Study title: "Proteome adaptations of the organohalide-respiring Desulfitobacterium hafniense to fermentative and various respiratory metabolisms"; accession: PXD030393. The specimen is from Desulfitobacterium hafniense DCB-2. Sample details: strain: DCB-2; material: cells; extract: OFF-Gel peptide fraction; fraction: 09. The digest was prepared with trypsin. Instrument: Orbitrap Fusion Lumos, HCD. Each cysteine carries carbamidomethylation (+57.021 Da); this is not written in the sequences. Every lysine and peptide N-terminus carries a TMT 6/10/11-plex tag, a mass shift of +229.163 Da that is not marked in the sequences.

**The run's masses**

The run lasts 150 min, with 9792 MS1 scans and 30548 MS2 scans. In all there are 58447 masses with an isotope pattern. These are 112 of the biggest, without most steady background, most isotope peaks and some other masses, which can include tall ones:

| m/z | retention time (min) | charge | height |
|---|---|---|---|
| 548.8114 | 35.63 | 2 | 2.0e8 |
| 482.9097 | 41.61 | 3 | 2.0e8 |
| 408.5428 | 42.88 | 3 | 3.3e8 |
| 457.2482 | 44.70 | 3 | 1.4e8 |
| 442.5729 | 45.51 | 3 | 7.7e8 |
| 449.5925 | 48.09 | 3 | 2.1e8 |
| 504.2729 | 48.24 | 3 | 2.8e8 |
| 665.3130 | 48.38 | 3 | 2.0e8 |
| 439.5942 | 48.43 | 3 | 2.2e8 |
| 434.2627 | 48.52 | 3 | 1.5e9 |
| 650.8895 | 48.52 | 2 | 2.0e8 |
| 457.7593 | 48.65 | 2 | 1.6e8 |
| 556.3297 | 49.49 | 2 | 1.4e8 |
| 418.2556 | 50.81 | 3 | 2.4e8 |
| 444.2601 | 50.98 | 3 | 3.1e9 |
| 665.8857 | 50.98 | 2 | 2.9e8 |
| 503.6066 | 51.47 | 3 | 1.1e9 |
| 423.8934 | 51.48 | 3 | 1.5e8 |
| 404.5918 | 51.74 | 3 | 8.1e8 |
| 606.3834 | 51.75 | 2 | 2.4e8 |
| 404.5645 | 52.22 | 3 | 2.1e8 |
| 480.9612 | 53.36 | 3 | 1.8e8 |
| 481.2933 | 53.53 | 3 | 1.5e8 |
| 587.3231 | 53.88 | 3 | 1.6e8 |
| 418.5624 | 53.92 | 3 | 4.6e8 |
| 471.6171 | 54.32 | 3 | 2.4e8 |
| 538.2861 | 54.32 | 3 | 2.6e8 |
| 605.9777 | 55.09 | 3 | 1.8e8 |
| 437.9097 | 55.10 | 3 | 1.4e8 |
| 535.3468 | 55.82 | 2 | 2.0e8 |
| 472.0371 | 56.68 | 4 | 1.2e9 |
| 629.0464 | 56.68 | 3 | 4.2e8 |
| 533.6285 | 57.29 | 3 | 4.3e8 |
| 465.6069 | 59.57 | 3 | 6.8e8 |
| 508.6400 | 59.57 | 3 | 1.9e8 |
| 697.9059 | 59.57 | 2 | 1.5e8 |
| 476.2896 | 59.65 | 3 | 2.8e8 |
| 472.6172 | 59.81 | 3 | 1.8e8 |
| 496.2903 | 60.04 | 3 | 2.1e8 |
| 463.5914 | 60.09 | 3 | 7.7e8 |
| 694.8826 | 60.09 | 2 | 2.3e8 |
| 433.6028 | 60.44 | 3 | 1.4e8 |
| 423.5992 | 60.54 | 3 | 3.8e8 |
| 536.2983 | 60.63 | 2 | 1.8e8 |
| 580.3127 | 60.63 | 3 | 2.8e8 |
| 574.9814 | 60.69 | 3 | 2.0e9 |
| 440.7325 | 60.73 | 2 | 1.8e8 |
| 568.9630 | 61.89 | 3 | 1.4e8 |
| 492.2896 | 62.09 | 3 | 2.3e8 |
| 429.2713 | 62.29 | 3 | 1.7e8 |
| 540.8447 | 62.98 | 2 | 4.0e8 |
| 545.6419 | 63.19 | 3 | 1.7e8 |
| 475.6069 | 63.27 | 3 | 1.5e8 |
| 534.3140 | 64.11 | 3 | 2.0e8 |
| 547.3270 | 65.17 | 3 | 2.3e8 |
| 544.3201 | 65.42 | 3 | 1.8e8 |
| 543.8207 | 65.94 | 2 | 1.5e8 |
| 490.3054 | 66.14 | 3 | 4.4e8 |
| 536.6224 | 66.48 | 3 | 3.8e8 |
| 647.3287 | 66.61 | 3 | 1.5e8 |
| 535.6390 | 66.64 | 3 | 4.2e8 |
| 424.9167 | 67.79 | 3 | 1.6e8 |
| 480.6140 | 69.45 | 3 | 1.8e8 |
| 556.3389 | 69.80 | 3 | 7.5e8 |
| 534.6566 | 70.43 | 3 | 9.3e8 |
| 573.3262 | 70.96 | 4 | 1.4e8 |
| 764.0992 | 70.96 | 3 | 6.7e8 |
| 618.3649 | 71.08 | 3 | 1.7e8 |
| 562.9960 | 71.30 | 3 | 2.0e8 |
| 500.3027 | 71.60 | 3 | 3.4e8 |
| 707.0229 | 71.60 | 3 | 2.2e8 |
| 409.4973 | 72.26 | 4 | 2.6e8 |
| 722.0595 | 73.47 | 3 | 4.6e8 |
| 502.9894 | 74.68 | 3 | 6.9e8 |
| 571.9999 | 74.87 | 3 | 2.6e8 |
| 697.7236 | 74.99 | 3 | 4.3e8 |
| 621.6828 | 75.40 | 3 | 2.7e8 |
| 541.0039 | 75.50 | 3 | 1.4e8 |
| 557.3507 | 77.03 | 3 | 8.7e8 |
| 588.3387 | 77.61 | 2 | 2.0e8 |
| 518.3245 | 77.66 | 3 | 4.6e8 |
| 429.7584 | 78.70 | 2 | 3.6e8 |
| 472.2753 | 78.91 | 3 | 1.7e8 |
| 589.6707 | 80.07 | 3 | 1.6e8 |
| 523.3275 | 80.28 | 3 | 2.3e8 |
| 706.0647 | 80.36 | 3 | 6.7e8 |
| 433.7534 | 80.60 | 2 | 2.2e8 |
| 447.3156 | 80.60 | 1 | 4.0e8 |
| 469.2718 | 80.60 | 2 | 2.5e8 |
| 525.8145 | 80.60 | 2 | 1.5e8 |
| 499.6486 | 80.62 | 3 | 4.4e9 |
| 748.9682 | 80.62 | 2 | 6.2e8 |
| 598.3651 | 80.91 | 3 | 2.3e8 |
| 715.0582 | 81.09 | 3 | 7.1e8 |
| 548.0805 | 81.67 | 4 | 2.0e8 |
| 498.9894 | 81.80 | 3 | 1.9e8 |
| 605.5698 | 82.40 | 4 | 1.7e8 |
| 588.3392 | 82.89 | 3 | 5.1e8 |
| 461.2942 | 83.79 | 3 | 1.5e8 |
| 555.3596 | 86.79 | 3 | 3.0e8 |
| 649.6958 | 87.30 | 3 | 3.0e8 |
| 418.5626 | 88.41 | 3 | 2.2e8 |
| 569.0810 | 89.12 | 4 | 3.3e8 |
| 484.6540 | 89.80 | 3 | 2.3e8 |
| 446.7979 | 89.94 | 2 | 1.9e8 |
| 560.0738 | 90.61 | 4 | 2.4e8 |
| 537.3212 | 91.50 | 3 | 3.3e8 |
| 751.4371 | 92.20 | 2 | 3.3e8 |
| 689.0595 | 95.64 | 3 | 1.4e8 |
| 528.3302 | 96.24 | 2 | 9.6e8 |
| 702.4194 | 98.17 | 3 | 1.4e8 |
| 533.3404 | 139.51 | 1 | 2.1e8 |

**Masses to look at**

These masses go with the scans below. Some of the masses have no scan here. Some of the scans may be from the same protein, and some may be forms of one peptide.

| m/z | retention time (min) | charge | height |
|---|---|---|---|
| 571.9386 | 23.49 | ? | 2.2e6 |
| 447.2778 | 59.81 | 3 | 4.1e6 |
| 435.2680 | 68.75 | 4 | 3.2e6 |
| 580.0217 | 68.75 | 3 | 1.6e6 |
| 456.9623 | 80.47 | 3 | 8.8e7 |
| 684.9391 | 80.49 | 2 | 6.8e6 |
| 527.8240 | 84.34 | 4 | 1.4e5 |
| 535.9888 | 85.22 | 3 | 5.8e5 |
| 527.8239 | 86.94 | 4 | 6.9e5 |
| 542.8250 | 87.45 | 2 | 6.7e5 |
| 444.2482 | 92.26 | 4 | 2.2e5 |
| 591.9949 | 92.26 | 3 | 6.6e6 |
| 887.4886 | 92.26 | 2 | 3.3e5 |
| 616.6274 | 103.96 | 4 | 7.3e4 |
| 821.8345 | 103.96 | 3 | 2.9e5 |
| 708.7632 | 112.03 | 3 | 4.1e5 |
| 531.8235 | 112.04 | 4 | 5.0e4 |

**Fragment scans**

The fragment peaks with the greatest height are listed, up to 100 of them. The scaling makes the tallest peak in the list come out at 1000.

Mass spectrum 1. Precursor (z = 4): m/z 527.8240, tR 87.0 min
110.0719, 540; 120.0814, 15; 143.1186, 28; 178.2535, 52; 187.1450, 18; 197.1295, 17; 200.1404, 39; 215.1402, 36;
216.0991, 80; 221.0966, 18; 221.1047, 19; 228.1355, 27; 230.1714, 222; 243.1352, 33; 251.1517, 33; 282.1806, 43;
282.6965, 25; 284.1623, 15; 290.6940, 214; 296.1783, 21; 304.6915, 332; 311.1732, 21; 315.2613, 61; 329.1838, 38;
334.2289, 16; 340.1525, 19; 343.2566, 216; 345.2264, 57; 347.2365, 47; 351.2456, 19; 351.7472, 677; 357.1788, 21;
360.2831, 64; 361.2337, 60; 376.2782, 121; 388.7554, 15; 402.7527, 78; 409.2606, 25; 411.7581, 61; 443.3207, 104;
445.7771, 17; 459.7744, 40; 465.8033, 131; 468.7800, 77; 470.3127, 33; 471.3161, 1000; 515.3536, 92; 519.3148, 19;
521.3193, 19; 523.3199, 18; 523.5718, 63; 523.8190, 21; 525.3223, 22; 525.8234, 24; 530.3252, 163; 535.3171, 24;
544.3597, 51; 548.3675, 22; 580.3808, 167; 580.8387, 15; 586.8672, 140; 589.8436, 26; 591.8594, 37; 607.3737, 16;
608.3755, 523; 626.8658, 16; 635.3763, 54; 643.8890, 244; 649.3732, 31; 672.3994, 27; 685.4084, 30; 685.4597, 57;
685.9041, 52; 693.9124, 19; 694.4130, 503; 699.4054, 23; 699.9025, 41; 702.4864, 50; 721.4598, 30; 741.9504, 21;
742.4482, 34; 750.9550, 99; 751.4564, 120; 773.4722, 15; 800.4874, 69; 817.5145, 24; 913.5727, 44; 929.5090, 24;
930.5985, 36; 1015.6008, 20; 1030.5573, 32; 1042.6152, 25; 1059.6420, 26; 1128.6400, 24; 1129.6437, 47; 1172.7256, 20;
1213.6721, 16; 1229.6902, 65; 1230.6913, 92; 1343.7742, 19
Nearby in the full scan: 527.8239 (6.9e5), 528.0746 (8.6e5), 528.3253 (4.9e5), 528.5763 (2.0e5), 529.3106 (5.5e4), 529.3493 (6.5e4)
Match: LQHLTNLELDGIRK
Conf.: 99%
Lower-ranked matches: none
Marked peaks:
imm. H	110.0719
LT-CO internal	187.1450
LT-H2O internal	197.1295
NL-CO internal	200.1404
LT internal	215.1402
TN internal	216.0991
NL internal	228.1355
whole tag	230.1714
LE internal	243.1352
HL internal	251.1517
b3-NH3++	296.1783
b3++	304.6915
LTN-H2O internal	311.1732
a1	315.2613
LTN internal	329.1838
b1	343.2566
y4++	351.7472
NLE internal	357.1788
b4++	361.2337
y1	376.2782
b5-H2O++	402.7527
y5++	409.2606
b5++	411.7581
a2	443.3207
b6-H2O++	459.7744
y6++	465.8033
b6++	468.7800
b2	471.3161
y2-NH3	515.3536
y7-H2O++	521.3193
parent-H2O++++	523.3199
parent-NH3++++	523.5718
parent-NH3++++ isotope	523.8190
b7++	525.3223
b7++ isotope	525.8234
y7++	530.3252
a3	580.3808
b8-H2O++	580.8387
y8++	586.8672
b8++	589.8436
b3	608.3755
y9-NH3++	635.3763
y9++	643.8890
y10-H2O++	685.4084
y4-NH3	685.4597
y10-NH3++	685.9041
y10++	694.4130
y4	702.4864
b4	721.4598
y11-H2O++	741.9504
y11-NH3++	742.4482
y11++	750.9550
y11++ isotope	751.4564
y5-NH3	800.4874
y5	817.5145
y6-NH3	913.5727
y6	930.5985
y7-NH3	1042.6152
y7	1059.6420
y8	1172.7256

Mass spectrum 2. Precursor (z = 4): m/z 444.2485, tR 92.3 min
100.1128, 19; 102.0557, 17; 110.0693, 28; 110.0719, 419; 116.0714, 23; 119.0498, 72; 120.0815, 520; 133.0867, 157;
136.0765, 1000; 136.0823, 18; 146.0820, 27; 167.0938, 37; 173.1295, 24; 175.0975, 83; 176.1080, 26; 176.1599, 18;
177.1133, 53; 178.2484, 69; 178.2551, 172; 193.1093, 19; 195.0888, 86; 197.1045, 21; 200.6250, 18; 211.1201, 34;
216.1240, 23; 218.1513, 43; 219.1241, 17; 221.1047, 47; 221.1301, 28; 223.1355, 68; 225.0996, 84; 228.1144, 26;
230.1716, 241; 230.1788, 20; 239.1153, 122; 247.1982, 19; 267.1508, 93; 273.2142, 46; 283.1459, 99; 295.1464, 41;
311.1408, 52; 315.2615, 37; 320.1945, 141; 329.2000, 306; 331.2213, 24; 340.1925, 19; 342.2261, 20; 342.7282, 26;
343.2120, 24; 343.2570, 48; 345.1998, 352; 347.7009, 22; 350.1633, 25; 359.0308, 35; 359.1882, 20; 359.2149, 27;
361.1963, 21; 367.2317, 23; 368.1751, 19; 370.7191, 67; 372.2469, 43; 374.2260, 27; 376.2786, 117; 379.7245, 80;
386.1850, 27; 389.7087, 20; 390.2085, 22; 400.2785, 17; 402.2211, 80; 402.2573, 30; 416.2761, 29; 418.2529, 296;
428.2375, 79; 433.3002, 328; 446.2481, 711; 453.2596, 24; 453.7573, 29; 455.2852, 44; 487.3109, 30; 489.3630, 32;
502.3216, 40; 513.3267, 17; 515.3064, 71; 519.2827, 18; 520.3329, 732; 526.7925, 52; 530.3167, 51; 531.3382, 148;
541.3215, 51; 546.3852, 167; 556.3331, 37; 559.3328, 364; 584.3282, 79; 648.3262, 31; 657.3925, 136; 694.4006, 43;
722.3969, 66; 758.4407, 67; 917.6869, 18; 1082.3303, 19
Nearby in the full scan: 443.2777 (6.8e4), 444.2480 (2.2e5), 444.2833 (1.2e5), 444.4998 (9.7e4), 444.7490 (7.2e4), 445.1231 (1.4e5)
Match: DTLYFFTHSGK
Conf.: 99%
Lower-ranked matches: none
Marked peaks:
imm. H	110.0719
imm. F	120.0815
imm. Y	136.0765
HS-CO internal	197.1045
TH-CO internal	211.1201
TH-H2O internal	221.1047
HS internal	225.0996
whole tag	230.1716
TH internal	239.1153
FF-CO internal	267.1508
YF-CO internal	283.1459
FF internal	295.1464
YF internal	311.1408
y4-H2O++	320.1945
y4++	329.2000
b1	345.1998
FTH-H2O internal	368.1751
y5-H2O++	370.7191
y1	376.2786
y5++	379.7245
FTH internal	386.1850
y2-NH3	416.2761
a2	418.2529
b2-H2O	428.2375
y2	433.3002
b2	446.2481
y6++	453.2596
y3-H2O	502.3216
y3	520.3329
y7++	526.7925
a3	531.3382
b3-H2O	541.3215
b3	559.3328
y4	657.3925
a4	694.4006
b4	722.3969
y5	758.4407

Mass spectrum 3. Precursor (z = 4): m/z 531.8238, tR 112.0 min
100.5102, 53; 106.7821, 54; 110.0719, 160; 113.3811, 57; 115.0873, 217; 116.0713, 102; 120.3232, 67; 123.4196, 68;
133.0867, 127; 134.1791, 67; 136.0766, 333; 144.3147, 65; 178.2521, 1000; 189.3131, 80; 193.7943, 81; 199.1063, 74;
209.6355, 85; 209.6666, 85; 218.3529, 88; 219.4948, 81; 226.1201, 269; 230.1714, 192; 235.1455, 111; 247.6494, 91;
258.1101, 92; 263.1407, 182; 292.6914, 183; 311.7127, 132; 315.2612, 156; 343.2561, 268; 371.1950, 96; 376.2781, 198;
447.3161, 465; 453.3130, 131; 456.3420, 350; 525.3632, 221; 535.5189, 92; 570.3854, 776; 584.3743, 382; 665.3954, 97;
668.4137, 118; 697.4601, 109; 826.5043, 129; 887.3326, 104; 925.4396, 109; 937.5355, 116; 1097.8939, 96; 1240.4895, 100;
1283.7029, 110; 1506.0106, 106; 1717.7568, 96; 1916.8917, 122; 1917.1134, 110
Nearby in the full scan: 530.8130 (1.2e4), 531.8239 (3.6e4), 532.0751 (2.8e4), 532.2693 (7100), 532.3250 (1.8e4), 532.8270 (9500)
Match: LLNPQYVIQELHAK
Conf.: 99%
Lower-ranked matches: none
Marked peaks:
imm. H	110.0719
imm. Y	136.0766
PQ internal	226.1201
whole tag	230.1714
YV-CO internal	235.1455
QE internal	258.1101
YV internal	263.1407
y3++	292.6914
a1	315.2612
b1	343.2561
IQE internal	371.1950
y1	376.2781
y2	447.3161
b2	456.3420
b3	570.3854
y3	584.3743
y9++	665.3954
y4	697.4601
y5	826.5043
y6-NH3	937.5355

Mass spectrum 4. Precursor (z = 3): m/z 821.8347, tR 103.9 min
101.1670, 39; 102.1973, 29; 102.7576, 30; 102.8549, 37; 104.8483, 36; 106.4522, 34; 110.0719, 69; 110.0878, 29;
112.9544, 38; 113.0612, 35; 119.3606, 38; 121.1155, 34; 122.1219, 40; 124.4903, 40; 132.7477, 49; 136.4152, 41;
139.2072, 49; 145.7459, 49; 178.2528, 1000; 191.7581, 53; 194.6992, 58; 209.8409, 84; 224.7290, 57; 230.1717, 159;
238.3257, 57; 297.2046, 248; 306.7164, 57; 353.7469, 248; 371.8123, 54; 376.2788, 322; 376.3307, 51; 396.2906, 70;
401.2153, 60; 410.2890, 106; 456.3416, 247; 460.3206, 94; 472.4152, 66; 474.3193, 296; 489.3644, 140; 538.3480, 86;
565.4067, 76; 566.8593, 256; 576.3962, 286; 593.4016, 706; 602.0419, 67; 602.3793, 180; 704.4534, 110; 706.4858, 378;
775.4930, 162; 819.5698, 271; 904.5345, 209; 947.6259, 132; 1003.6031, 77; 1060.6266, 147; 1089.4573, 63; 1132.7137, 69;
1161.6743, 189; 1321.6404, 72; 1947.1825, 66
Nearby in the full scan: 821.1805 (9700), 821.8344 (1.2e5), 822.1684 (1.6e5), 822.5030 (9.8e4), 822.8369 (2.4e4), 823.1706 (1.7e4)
Match: LLHIIQAGGAVTGVEAQSLK
Conf.: 99%
Lower-ranked matches: none
Marked peaks:
imm. H	110.0719
whole tag	230.1717
b3++	297.2046
b4++	353.7469
y1	376.2788
b5++	410.2890
b2	456.3416
b6++	474.3193
y2	489.3644
b8++	538.3480
a3	565.4067
b9++	566.8593
y3	576.3962
b3	593.4016
b10++	602.3793
y4	704.4534
b4	706.4858
y5	775.4930
b5	819.5698
y6	904.5345
b6	947.6259
y7	1003.6031
y8	1060.6266
b9	1132.7137
y9	1161.6743

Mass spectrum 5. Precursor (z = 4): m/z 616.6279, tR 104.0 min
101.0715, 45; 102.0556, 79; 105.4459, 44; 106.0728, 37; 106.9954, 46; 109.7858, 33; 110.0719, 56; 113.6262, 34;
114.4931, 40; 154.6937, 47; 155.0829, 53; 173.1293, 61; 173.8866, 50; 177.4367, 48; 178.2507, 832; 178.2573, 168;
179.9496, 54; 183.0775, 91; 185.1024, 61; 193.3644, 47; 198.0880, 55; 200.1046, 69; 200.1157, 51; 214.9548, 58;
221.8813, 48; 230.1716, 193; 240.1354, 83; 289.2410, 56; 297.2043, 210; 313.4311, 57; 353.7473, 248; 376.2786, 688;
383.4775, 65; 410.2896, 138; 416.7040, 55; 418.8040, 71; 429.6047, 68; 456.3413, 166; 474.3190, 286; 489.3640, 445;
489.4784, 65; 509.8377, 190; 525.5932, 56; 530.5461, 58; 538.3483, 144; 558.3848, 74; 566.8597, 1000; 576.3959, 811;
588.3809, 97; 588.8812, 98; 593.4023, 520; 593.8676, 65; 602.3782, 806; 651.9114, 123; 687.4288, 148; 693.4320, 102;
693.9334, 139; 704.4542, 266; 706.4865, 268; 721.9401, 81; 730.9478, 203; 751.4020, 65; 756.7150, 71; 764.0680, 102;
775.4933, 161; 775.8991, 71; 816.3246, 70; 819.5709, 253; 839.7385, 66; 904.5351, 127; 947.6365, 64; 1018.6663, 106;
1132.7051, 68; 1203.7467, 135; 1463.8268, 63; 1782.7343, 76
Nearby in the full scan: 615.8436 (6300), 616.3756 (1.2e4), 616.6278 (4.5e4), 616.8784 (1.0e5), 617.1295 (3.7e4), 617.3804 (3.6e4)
Same neutral mass as scan 4, at another charge and at about the same time. The peaks in common include scan 4's b9++, b10++, y1, y2, y3, y4, y5 and y6.
Match: LLHIIQAGGAVTGVEAQSLK
Conf.: 99%
Lower-ranked matches: none
Marked peaks:
imm. Q	101.0715
imm. E	102.0556
imm. H	110.0719
QA internal	200.1046
whole tag	230.1716
b3++	297.2043
b4++	353.7473
y1	376.2786
b5++	410.2896
b2	456.3413
b6++	474.3190
y2	489.3640
b7++	509.8377
b8++	538.3483
y3-H2O	558.3848
b9++	566.8597
y3	576.3959
b3	593.4023
b10-NH3++	593.8676
b10++	602.3782
b11++	651.9114
y4-NH3	687.4288
b12-H2O++	693.4320
b12-H2O++ isotope	693.9334
y4	704.4542
b4	706.4865
b13-H2O++	721.9401
b13++	730.9478
y5	775.4933
b5	819.5709
y6	904.5351
b6	947.6365
b7	1018.6663
b9	1132.7051
b10	1203.7467

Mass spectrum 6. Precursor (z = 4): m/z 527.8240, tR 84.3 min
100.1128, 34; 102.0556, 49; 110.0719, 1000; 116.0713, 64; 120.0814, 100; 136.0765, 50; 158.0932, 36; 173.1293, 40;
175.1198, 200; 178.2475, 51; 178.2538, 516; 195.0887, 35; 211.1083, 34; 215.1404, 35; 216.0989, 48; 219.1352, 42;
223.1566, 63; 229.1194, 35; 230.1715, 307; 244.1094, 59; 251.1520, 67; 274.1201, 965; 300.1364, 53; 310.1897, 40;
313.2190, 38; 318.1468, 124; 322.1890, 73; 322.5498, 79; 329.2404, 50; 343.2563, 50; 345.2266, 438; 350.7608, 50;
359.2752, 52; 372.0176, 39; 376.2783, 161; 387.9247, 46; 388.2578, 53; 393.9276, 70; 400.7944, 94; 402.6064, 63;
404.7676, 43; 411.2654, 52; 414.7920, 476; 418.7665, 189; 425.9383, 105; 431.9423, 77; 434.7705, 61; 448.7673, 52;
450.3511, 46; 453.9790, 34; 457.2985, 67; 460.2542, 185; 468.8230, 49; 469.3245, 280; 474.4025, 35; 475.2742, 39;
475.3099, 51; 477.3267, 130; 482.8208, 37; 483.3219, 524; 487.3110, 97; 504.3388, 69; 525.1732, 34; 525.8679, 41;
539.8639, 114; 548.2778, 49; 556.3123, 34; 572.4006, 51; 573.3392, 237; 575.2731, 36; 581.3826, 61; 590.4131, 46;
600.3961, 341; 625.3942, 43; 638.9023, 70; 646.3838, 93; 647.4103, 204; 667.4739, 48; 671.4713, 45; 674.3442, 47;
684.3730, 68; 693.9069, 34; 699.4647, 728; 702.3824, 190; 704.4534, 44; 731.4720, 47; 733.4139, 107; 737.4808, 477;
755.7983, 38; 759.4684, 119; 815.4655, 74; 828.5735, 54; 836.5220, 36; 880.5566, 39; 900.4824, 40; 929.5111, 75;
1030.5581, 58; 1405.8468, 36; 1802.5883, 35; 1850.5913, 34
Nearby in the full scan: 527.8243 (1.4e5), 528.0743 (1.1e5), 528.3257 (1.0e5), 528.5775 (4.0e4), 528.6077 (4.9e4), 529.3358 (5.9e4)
Match: KLQHLTNLELDGIR
Conf.: 99%
Lower-ranked matches: none
Marked peaks:
imm. E	102.0556
imm. H	110.0719
y1-NH3	158.0932
y1	175.1198
whole tag	230.1715
b4+++	322.5498
y3	345.2266
b2++	350.7608
b6+++	393.9276
b3++	414.7920
b7+++	431.9423
y4	460.2542
b4++	483.3219
b5++	539.8639
y5-NH3	556.3123
y5	573.3392
b6-H2O++	581.3826
b7-NH3++	638.9023
b7++	647.4103
y6-H2O	684.3730
y6	702.3824
b9-H2O++	759.4684
y7	815.4655
b3	828.5735
y8	929.5111
y9	1030.5581

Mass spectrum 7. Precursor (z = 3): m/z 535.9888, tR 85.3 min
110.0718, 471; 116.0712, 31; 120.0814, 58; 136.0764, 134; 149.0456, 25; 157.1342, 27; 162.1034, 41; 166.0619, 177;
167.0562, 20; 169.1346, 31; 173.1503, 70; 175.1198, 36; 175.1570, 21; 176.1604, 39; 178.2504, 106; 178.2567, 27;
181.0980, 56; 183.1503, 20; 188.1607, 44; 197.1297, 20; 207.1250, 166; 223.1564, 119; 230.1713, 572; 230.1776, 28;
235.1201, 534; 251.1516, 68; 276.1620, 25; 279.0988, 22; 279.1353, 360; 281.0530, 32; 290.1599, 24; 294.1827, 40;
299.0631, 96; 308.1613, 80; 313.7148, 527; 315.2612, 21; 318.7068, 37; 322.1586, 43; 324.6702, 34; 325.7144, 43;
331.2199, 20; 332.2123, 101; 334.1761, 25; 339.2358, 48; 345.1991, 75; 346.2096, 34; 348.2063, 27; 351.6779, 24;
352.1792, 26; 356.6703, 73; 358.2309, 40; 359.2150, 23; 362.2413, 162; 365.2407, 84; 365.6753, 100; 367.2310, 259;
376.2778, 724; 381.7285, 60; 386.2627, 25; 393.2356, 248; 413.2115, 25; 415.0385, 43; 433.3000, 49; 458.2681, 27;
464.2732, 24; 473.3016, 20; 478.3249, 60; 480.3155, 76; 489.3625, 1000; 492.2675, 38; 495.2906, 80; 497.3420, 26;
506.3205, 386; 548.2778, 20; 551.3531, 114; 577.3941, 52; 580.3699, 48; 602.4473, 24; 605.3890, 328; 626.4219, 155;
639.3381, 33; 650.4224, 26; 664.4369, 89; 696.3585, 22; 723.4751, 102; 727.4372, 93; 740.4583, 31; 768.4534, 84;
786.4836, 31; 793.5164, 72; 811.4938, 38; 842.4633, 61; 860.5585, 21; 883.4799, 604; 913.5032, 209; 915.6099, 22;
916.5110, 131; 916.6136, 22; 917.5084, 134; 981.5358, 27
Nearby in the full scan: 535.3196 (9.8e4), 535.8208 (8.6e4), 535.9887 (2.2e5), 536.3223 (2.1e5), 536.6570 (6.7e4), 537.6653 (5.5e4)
Match: YLVYDPHIK
Conf.: 99%
Lower-ranked matches: none
Marked peaks:
imm. H	110.0718
imm. Y	136.0764
PH-CO internal	207.1250
HI-CO internal	223.1564
whole tag	230.1713
PH internal	235.1201
HI internal	251.1516
YD internal	279.0988
y3++	313.7148
PHI internal	348.2063
y4++	362.2413
a1	365.2407
y1	376.2778
b1	393.2356
a2	478.3249
y2	489.3625
b2	506.3205
a3	577.3941
b3	605.3890
y3	626.4219
y4	723.4751
a4	740.4583
b4	768.4534
b5	883.4799

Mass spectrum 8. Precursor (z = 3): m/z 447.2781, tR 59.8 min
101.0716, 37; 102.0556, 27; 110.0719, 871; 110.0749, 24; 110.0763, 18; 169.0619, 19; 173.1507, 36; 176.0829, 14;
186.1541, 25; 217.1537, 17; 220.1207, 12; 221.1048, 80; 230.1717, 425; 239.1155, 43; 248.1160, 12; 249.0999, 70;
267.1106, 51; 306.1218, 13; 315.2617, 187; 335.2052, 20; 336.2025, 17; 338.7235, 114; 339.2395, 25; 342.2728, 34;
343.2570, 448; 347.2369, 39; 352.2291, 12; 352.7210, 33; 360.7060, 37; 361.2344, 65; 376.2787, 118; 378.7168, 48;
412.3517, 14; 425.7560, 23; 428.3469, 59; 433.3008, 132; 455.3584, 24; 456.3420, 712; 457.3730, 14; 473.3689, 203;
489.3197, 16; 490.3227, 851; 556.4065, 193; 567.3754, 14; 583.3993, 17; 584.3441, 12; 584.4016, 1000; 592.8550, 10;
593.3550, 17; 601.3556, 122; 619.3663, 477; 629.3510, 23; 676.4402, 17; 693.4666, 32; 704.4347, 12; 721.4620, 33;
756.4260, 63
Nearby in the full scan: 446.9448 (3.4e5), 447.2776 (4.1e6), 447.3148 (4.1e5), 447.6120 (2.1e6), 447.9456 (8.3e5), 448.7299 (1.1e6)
Match: ILQHEGGK
Conf.: 99%
Lower-ranked matches: none
Marked peaks:
imm. Q	101.0716
imm. E	102.0556
imm. H	110.0719
y2++	217.1537
whole tag	230.1717
HE-CO internal	239.1155
HE-H2O internal	249.0999
HE internal	267.1106
a1	315.2617
b1	343.2570
b4-H2O++	352.2291
b4-NH3++	352.7210
b4++	361.2344
y1	376.2787
y5++	378.7168
b5++	425.7560
a2	428.3469
y2	433.3008
b2	456.3420
y3	490.3227
a3	556.4065
b3-NH3	567.3754
b3	584.4016
y4-H2O	601.3556
y4	619.3663
a4	693.4666
b4-NH3	704.4347
b4	721.4620
y5	756.4260

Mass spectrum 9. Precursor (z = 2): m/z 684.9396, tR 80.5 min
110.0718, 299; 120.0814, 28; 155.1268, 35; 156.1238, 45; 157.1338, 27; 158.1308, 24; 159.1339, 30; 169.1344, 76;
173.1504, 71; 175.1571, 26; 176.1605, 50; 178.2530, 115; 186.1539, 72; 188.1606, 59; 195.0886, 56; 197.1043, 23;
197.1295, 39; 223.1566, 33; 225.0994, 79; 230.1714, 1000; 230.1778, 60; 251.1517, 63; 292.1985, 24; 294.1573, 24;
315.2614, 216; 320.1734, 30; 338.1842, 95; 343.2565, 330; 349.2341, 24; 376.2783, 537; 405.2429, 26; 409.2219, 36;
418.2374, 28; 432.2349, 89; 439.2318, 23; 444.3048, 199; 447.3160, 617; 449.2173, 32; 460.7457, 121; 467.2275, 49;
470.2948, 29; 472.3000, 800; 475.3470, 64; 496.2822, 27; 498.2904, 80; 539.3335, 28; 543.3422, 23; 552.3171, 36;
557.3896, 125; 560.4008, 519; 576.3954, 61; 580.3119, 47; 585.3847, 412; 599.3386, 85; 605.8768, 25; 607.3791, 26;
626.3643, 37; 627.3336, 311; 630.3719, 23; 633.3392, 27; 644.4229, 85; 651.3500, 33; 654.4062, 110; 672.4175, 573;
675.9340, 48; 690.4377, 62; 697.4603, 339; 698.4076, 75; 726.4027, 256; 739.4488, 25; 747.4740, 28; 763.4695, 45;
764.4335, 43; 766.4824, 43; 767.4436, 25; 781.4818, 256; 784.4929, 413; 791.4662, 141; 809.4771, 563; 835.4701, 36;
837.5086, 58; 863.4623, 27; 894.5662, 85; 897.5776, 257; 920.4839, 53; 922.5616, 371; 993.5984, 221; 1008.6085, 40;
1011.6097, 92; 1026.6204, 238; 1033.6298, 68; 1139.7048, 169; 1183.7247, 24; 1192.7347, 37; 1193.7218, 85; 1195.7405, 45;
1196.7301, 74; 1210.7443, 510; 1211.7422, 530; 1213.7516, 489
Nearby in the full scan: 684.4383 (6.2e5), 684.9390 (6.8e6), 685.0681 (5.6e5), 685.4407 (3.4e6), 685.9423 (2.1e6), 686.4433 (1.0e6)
Match: LELSHLAK
Conf.: 99%
Lower-ranked matches: none
Marked peaks:
imm. H	110.0718
SH-CO internal	197.1043
HL-CO internal	223.1566
SH internal	225.0994
whole tag	230.1714
HL internal	251.1517
a1	315.2614
LSH-H2O internal	320.1734
LSH internal	338.1842
b1	343.2565
y4++	349.2341
y1	376.2783
b5++	405.2429
SHLA internal	409.2219
a2	444.3048
y2	447.3160
ELSH internal	467.2275
b2	472.3000
a3	557.3896
y3	560.4008
b3	585.3847
a4	644.4229
b4-H2O	654.4062
b4	672.4175
parent-H2O++	675.9340
y4	697.4603
y5-H2O	766.4824
a5	781.4818
y5	784.4929
b5-H2O	791.4662
b5	809.4771
a6	894.5662
y6	897.5776
b6	922.5616
b7	993.5984
y7-H2O	1008.6085
y7	1026.6204

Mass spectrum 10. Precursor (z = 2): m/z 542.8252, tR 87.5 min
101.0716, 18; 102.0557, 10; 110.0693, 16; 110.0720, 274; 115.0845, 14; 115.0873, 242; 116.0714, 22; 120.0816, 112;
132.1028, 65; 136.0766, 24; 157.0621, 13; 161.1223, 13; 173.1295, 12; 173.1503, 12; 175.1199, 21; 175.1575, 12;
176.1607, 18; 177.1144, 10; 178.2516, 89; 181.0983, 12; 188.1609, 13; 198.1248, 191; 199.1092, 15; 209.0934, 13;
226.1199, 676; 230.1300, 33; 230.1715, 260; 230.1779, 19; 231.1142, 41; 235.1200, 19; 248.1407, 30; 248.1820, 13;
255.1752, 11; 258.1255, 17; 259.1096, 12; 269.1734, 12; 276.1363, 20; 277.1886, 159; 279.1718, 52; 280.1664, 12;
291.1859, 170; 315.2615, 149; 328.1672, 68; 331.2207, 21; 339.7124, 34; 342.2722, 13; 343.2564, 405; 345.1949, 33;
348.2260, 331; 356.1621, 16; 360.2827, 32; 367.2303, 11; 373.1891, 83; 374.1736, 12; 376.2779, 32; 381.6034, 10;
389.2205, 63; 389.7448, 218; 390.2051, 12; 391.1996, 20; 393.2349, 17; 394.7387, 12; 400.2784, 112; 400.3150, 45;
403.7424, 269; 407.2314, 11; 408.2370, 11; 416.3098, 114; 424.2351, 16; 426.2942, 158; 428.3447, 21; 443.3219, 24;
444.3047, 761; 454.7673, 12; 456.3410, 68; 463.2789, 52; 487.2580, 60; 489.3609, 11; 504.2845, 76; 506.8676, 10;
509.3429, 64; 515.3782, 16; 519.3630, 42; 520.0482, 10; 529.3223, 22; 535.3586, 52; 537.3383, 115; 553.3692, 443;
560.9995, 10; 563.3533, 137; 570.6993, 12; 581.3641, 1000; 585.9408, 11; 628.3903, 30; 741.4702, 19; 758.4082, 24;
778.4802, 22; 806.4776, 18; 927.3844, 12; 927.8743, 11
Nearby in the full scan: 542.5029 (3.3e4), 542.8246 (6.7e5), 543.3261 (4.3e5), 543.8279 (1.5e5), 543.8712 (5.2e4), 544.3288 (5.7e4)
Match: LTHPQFL
Conf.: 98%
Lower-ranked matches: none
Marked peaks:
imm. Q	101.0716
imm. H	110.0720
imm. F	120.0816
y1	132.1028
PQ-CO internal	198.1248
PQ internal	226.1199
whole tag	230.1715
HP internal	235.1200
QF-CO internal	248.1407
QF internal	276.1363
y2	279.1718
a1	315.2615
b4++	339.7124
b1	343.2564
PQF internal	373.1891
y3-H2O	389.2205
y3-NH3	390.2051
b5-H2O++	394.7387
b5++	403.7424
y3	407.2314
a2	416.3098
b2-H2O	426.2942
b2	444.3047
y4-NH3	487.2580
y4	504.2845
a3	553.3692
b3-H2O	563.3533
b3	581.3641
a5	778.4802
b5	806.4776

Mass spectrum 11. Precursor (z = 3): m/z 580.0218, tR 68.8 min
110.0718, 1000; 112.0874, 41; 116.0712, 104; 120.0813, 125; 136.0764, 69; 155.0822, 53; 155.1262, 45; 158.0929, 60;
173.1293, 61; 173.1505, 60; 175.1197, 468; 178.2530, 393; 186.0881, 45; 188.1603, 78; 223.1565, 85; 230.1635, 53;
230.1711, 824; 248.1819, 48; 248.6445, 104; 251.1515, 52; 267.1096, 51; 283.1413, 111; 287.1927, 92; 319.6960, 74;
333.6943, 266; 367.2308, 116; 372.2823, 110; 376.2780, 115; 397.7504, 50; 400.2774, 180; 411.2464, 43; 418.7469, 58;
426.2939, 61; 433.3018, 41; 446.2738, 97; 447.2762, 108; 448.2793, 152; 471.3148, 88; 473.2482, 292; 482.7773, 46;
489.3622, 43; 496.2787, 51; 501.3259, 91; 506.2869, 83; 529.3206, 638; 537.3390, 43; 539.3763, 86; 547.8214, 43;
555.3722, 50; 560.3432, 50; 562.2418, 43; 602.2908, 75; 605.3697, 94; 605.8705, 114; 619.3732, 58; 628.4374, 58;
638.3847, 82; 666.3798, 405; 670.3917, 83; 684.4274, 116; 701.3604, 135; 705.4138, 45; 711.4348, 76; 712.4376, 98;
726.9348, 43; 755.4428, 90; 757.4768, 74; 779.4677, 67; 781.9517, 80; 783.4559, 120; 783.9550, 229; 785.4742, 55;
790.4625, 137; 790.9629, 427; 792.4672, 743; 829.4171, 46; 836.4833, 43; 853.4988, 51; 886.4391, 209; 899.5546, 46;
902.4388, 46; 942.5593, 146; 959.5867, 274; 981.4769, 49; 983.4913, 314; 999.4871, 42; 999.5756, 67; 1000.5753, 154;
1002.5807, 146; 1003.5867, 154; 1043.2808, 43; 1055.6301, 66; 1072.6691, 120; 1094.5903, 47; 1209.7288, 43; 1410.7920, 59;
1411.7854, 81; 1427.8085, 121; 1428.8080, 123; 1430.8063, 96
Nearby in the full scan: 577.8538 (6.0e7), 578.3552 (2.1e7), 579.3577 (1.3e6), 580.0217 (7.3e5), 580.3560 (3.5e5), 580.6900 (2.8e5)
Match: GIEHIGQELKR
Conf.: 99%
Lower-ranked matches: none
Marked peaks:
imm. H	110.0718
imm. R-NH3	112.0874
y1-NH3	158.0929
y1	175.1197
whole tag	230.1711
b1	287.1927
b4++	333.6943
a2	372.2823
b2	400.2774
b6++	418.7469
b7++	482.7773
a3	501.3259
b3	529.3206
y8++	605.3697
y8++ isotope	605.8705
y3-NH3	628.4374
a4	638.3847
b4	666.3798
y4-NH3	757.4768
b5	779.4677
b6	836.4833
y6-NH3	942.5593
y6	959.5867
y7	1072.6691
y8	1209.7288

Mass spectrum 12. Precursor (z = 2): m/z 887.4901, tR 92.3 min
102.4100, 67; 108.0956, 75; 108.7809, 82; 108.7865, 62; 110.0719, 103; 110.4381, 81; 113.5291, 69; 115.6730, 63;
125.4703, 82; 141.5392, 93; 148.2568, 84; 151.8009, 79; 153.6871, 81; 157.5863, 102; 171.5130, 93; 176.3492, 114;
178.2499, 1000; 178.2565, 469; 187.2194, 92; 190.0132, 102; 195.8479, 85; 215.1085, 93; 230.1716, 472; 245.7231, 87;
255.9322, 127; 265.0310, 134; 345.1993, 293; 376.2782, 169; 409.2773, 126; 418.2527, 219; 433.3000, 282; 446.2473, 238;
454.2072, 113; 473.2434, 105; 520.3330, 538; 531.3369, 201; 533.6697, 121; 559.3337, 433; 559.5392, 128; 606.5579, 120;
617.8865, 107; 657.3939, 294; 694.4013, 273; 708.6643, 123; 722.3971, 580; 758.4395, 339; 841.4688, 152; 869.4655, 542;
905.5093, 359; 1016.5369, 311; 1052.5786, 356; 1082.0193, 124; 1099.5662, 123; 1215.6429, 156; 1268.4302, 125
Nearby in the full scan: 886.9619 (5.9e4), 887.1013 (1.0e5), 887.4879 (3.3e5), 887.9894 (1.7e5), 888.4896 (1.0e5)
Same neutral mass as scan 2, at another charge and at about the same time. The peaks in common include scan 2's b2, b3, b4, y1, y2, y3, y4 and y5.
Match: DTLYFFTHSGK
Conf.: 99%
Lower-ranked matches: none
Marked peaks:
imm. H	110.0719
whole tag	230.1716
b1	345.1993
y1	376.2782
a2	418.2527
y2	433.3000
b2	446.2473
y3	520.3330
a3	531.3369
b3	559.3337
y4	657.3939
a4	694.4013
b4	722.3971
y5	758.4395
a5	841.4688
b5	869.4655
y6	905.5093
b6	1016.5369
y7	1052.5786
b7-H2O	1099.5662
y8	1215.6429

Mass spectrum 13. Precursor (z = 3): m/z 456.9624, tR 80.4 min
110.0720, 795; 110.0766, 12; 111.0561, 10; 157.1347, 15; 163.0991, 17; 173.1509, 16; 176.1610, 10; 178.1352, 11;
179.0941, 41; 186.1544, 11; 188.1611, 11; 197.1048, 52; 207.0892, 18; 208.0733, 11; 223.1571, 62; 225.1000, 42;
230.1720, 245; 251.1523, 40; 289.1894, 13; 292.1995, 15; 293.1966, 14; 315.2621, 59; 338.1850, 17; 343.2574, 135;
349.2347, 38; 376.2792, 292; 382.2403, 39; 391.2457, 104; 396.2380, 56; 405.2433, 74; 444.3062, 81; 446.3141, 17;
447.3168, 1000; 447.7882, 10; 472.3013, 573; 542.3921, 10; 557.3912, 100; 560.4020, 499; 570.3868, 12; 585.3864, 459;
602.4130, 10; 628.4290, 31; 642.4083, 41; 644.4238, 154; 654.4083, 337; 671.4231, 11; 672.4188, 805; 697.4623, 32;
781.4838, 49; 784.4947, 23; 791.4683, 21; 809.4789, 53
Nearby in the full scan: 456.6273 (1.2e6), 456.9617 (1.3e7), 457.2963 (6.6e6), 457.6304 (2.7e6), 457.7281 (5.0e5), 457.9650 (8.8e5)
Same neutral mass as scan 9, at another charge and at about the same time. The peaks in common include scan 9's b5, b5++, y1, y2, y3, y4, y4++ and y5.
Match: LELSHLAK
Conf.: 99%
Lower-ranked matches: none
Marked peaks:
imm. H	110.0720
SH-CO internal	197.1048
SH-H2O internal	207.0892
HL-CO internal	223.1571
SH internal	225.1000
whole tag	230.1720
HL internal	251.1523
a1	315.2621
LSH internal	338.1850
b1	343.2574
y4++	349.2347
y1	376.2792
b5-H2O++	396.2380
b5++	405.2433
a2	444.3062
y2	447.3168
b2	472.3013
y3-H2O	542.3921
a3	557.3912
y3	560.4020
b3	585.3864
a4	644.4238
b4-H2O	654.4083
b4	672.4188
y4	697.4623
a5	781.4838
y5	784.4947
b5-H2O	791.4683
b5	809.4789

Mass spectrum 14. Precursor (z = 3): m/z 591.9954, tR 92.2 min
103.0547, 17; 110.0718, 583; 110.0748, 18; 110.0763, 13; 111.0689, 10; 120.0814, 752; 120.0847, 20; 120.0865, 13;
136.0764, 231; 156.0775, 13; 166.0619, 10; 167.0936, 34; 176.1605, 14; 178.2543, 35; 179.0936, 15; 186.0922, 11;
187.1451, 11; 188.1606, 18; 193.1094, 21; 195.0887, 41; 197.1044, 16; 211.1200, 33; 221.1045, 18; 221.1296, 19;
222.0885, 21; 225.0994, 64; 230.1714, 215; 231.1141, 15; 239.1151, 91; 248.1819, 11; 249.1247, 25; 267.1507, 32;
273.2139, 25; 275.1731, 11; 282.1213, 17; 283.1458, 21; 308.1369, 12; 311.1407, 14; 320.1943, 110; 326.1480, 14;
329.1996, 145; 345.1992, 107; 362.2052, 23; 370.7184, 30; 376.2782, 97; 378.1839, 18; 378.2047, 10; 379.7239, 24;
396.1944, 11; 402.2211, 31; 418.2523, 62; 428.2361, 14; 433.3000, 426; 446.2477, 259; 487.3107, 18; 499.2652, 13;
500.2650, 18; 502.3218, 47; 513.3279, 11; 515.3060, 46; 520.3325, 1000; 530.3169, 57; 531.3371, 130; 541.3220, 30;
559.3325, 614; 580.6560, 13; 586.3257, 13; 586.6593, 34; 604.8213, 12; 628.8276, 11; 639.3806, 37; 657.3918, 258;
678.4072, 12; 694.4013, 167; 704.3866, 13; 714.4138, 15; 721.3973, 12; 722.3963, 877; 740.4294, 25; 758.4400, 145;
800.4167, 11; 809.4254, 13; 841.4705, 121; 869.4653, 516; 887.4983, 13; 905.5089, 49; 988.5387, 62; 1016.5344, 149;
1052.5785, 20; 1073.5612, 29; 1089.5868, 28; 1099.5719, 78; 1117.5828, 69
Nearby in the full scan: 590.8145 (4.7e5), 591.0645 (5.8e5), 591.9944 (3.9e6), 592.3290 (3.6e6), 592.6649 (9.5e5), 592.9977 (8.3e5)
Same neutral mass as scan 2, in a different charge state and at about the same time. Shared peaks include scan 2's b4, y1, y2, y3, y4, y4++, y5 and y5++.
Match: DTLYFFTHSGK
Conf.: 99%
Lower-ranked matches: none
Marked peaks:
imm. H	110.0718
imm. F	120.0814
imm. Y	136.0764
HS-CO internal	197.1044
TH-CO internal	211.1200
TH-H2O internal	221.1045
FT-CO internal	221.1296
HS internal	225.0994
whole tag	230.1714
FT-H2O internal	231.1141
TH internal	239.1151
FT internal	249.1247
HSG internal	282.1213
YF-CO internal	283.1458
THS-H2O internal	308.1369
YF internal	311.1407
y4-H2O++	320.1943
THS internal	326.1480
y4++	329.1996
b1	345.1992
y5-H2O++	370.7184
y1	376.2782
FFT-H2O internal	378.1839
TLY internal	378.2047
y5++	379.7239
FFT internal	396.1944
a2	418.2523
b2-H2O	428.2361
y2	433.3000
b2	446.2477
y3-H2O	502.3218
y3	520.3325
a3	531.3371
b3-H2O	541.3220
b3	559.3325
y4-H2O	639.3806
y4	657.3918
a4	694.4013
b4-H2O	704.3866
b4	722.3963
y5-H2O	740.4294
y5	758.4400
a5	841.4705
b5	869.4653
y6-H2O	887.4983
y6	905.5089
a6	988.5387
b6	1016.5344
y7	1052.5785
a7	1089.5868
b7-H2O	1099.5719
b7	1117.5828

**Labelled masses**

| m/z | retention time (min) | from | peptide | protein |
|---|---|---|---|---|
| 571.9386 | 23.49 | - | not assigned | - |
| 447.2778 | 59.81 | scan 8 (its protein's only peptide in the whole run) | ILQHEGGK | Metal dependent phosphohydrolase (B8FVK8) (rests on one peptide) |
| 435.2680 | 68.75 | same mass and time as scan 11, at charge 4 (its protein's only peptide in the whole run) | GIEHIGQELKR | Glycerol operon regulatory protein (B8FVI9) (rests on one peptide) |
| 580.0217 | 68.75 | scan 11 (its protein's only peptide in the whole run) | GIEHIGQELKR | Glycerol operon regulatory protein (B8FVI9) (rests on one peptide) |
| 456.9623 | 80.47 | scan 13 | LELSHLAK | Type I-B CRISPR-associated protein Cas8b/Csh1 (B8FSG5) |
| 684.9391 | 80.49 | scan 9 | LELSHLAK | Type I-B CRISPR-associated protein Cas8b/Csh1 (B8FSG5) |
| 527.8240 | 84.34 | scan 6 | KLQHLTNLELDGIR | DNA topoisomerase (ATP-hydrolyzing) (B8FW91) |
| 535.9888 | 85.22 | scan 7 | YLVYDPHIK | Type I-B CRISPR-associated protein Cas8b/Csh1 (B8FSG5) |
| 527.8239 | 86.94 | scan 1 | LQHLTNLELDGIRK | DNA topoisomerase (ATP-hydrolyzing) (B8FW91) |
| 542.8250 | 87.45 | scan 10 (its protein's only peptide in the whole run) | LTHPQFL | trmB (rests on one peptide) |
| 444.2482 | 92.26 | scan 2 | DTLYFFTHSGK | DNA topoisomerase (ATP-hydrolyzing) (B8FW91) |
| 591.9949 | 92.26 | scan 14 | DTLYFFTHSGK | DNA topoisomerase (ATP-hydrolyzing) (B8FW91) |
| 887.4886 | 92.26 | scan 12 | DTLYFFTHSGK | DNA topoisomerase (ATP-hydrolyzing) (B8FW91) |
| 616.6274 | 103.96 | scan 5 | LLHIIQAGGAVTGVEAQSLK | DNA topoisomerase (ATP-hydrolyzing) (B8FW91) |
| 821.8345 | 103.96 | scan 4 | LLHIIQAGGAVTGVEAQSLK | DNA topoisomerase (ATP-hydrolyzing) (B8FW91) |
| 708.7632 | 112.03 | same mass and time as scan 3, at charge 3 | LLNPQYVIQELHAK | Uncharacterized protein (B8FP51) |
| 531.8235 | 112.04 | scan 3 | LLNPQYVIQELHAK | Uncharacterized protein (B8FP51) |

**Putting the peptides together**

- Scans 1, 2, 4, 5, 6, 12 and 14: 4 peptides of DNA topoisomerase (ATP-hydrolyzing) (Dhaf_2677, B8FW91). These scans cover residues 428-442, 553-563 and 765-784 of its 808 residues.
- Scans 7, 9 and 13: 2 peptides of Type I-B CRISPR-associated protein Cas8b/Csh1 (Dhaf_3939, B8FSG5). These scans cover residues 103-111 and 549-556 of its 685 residues.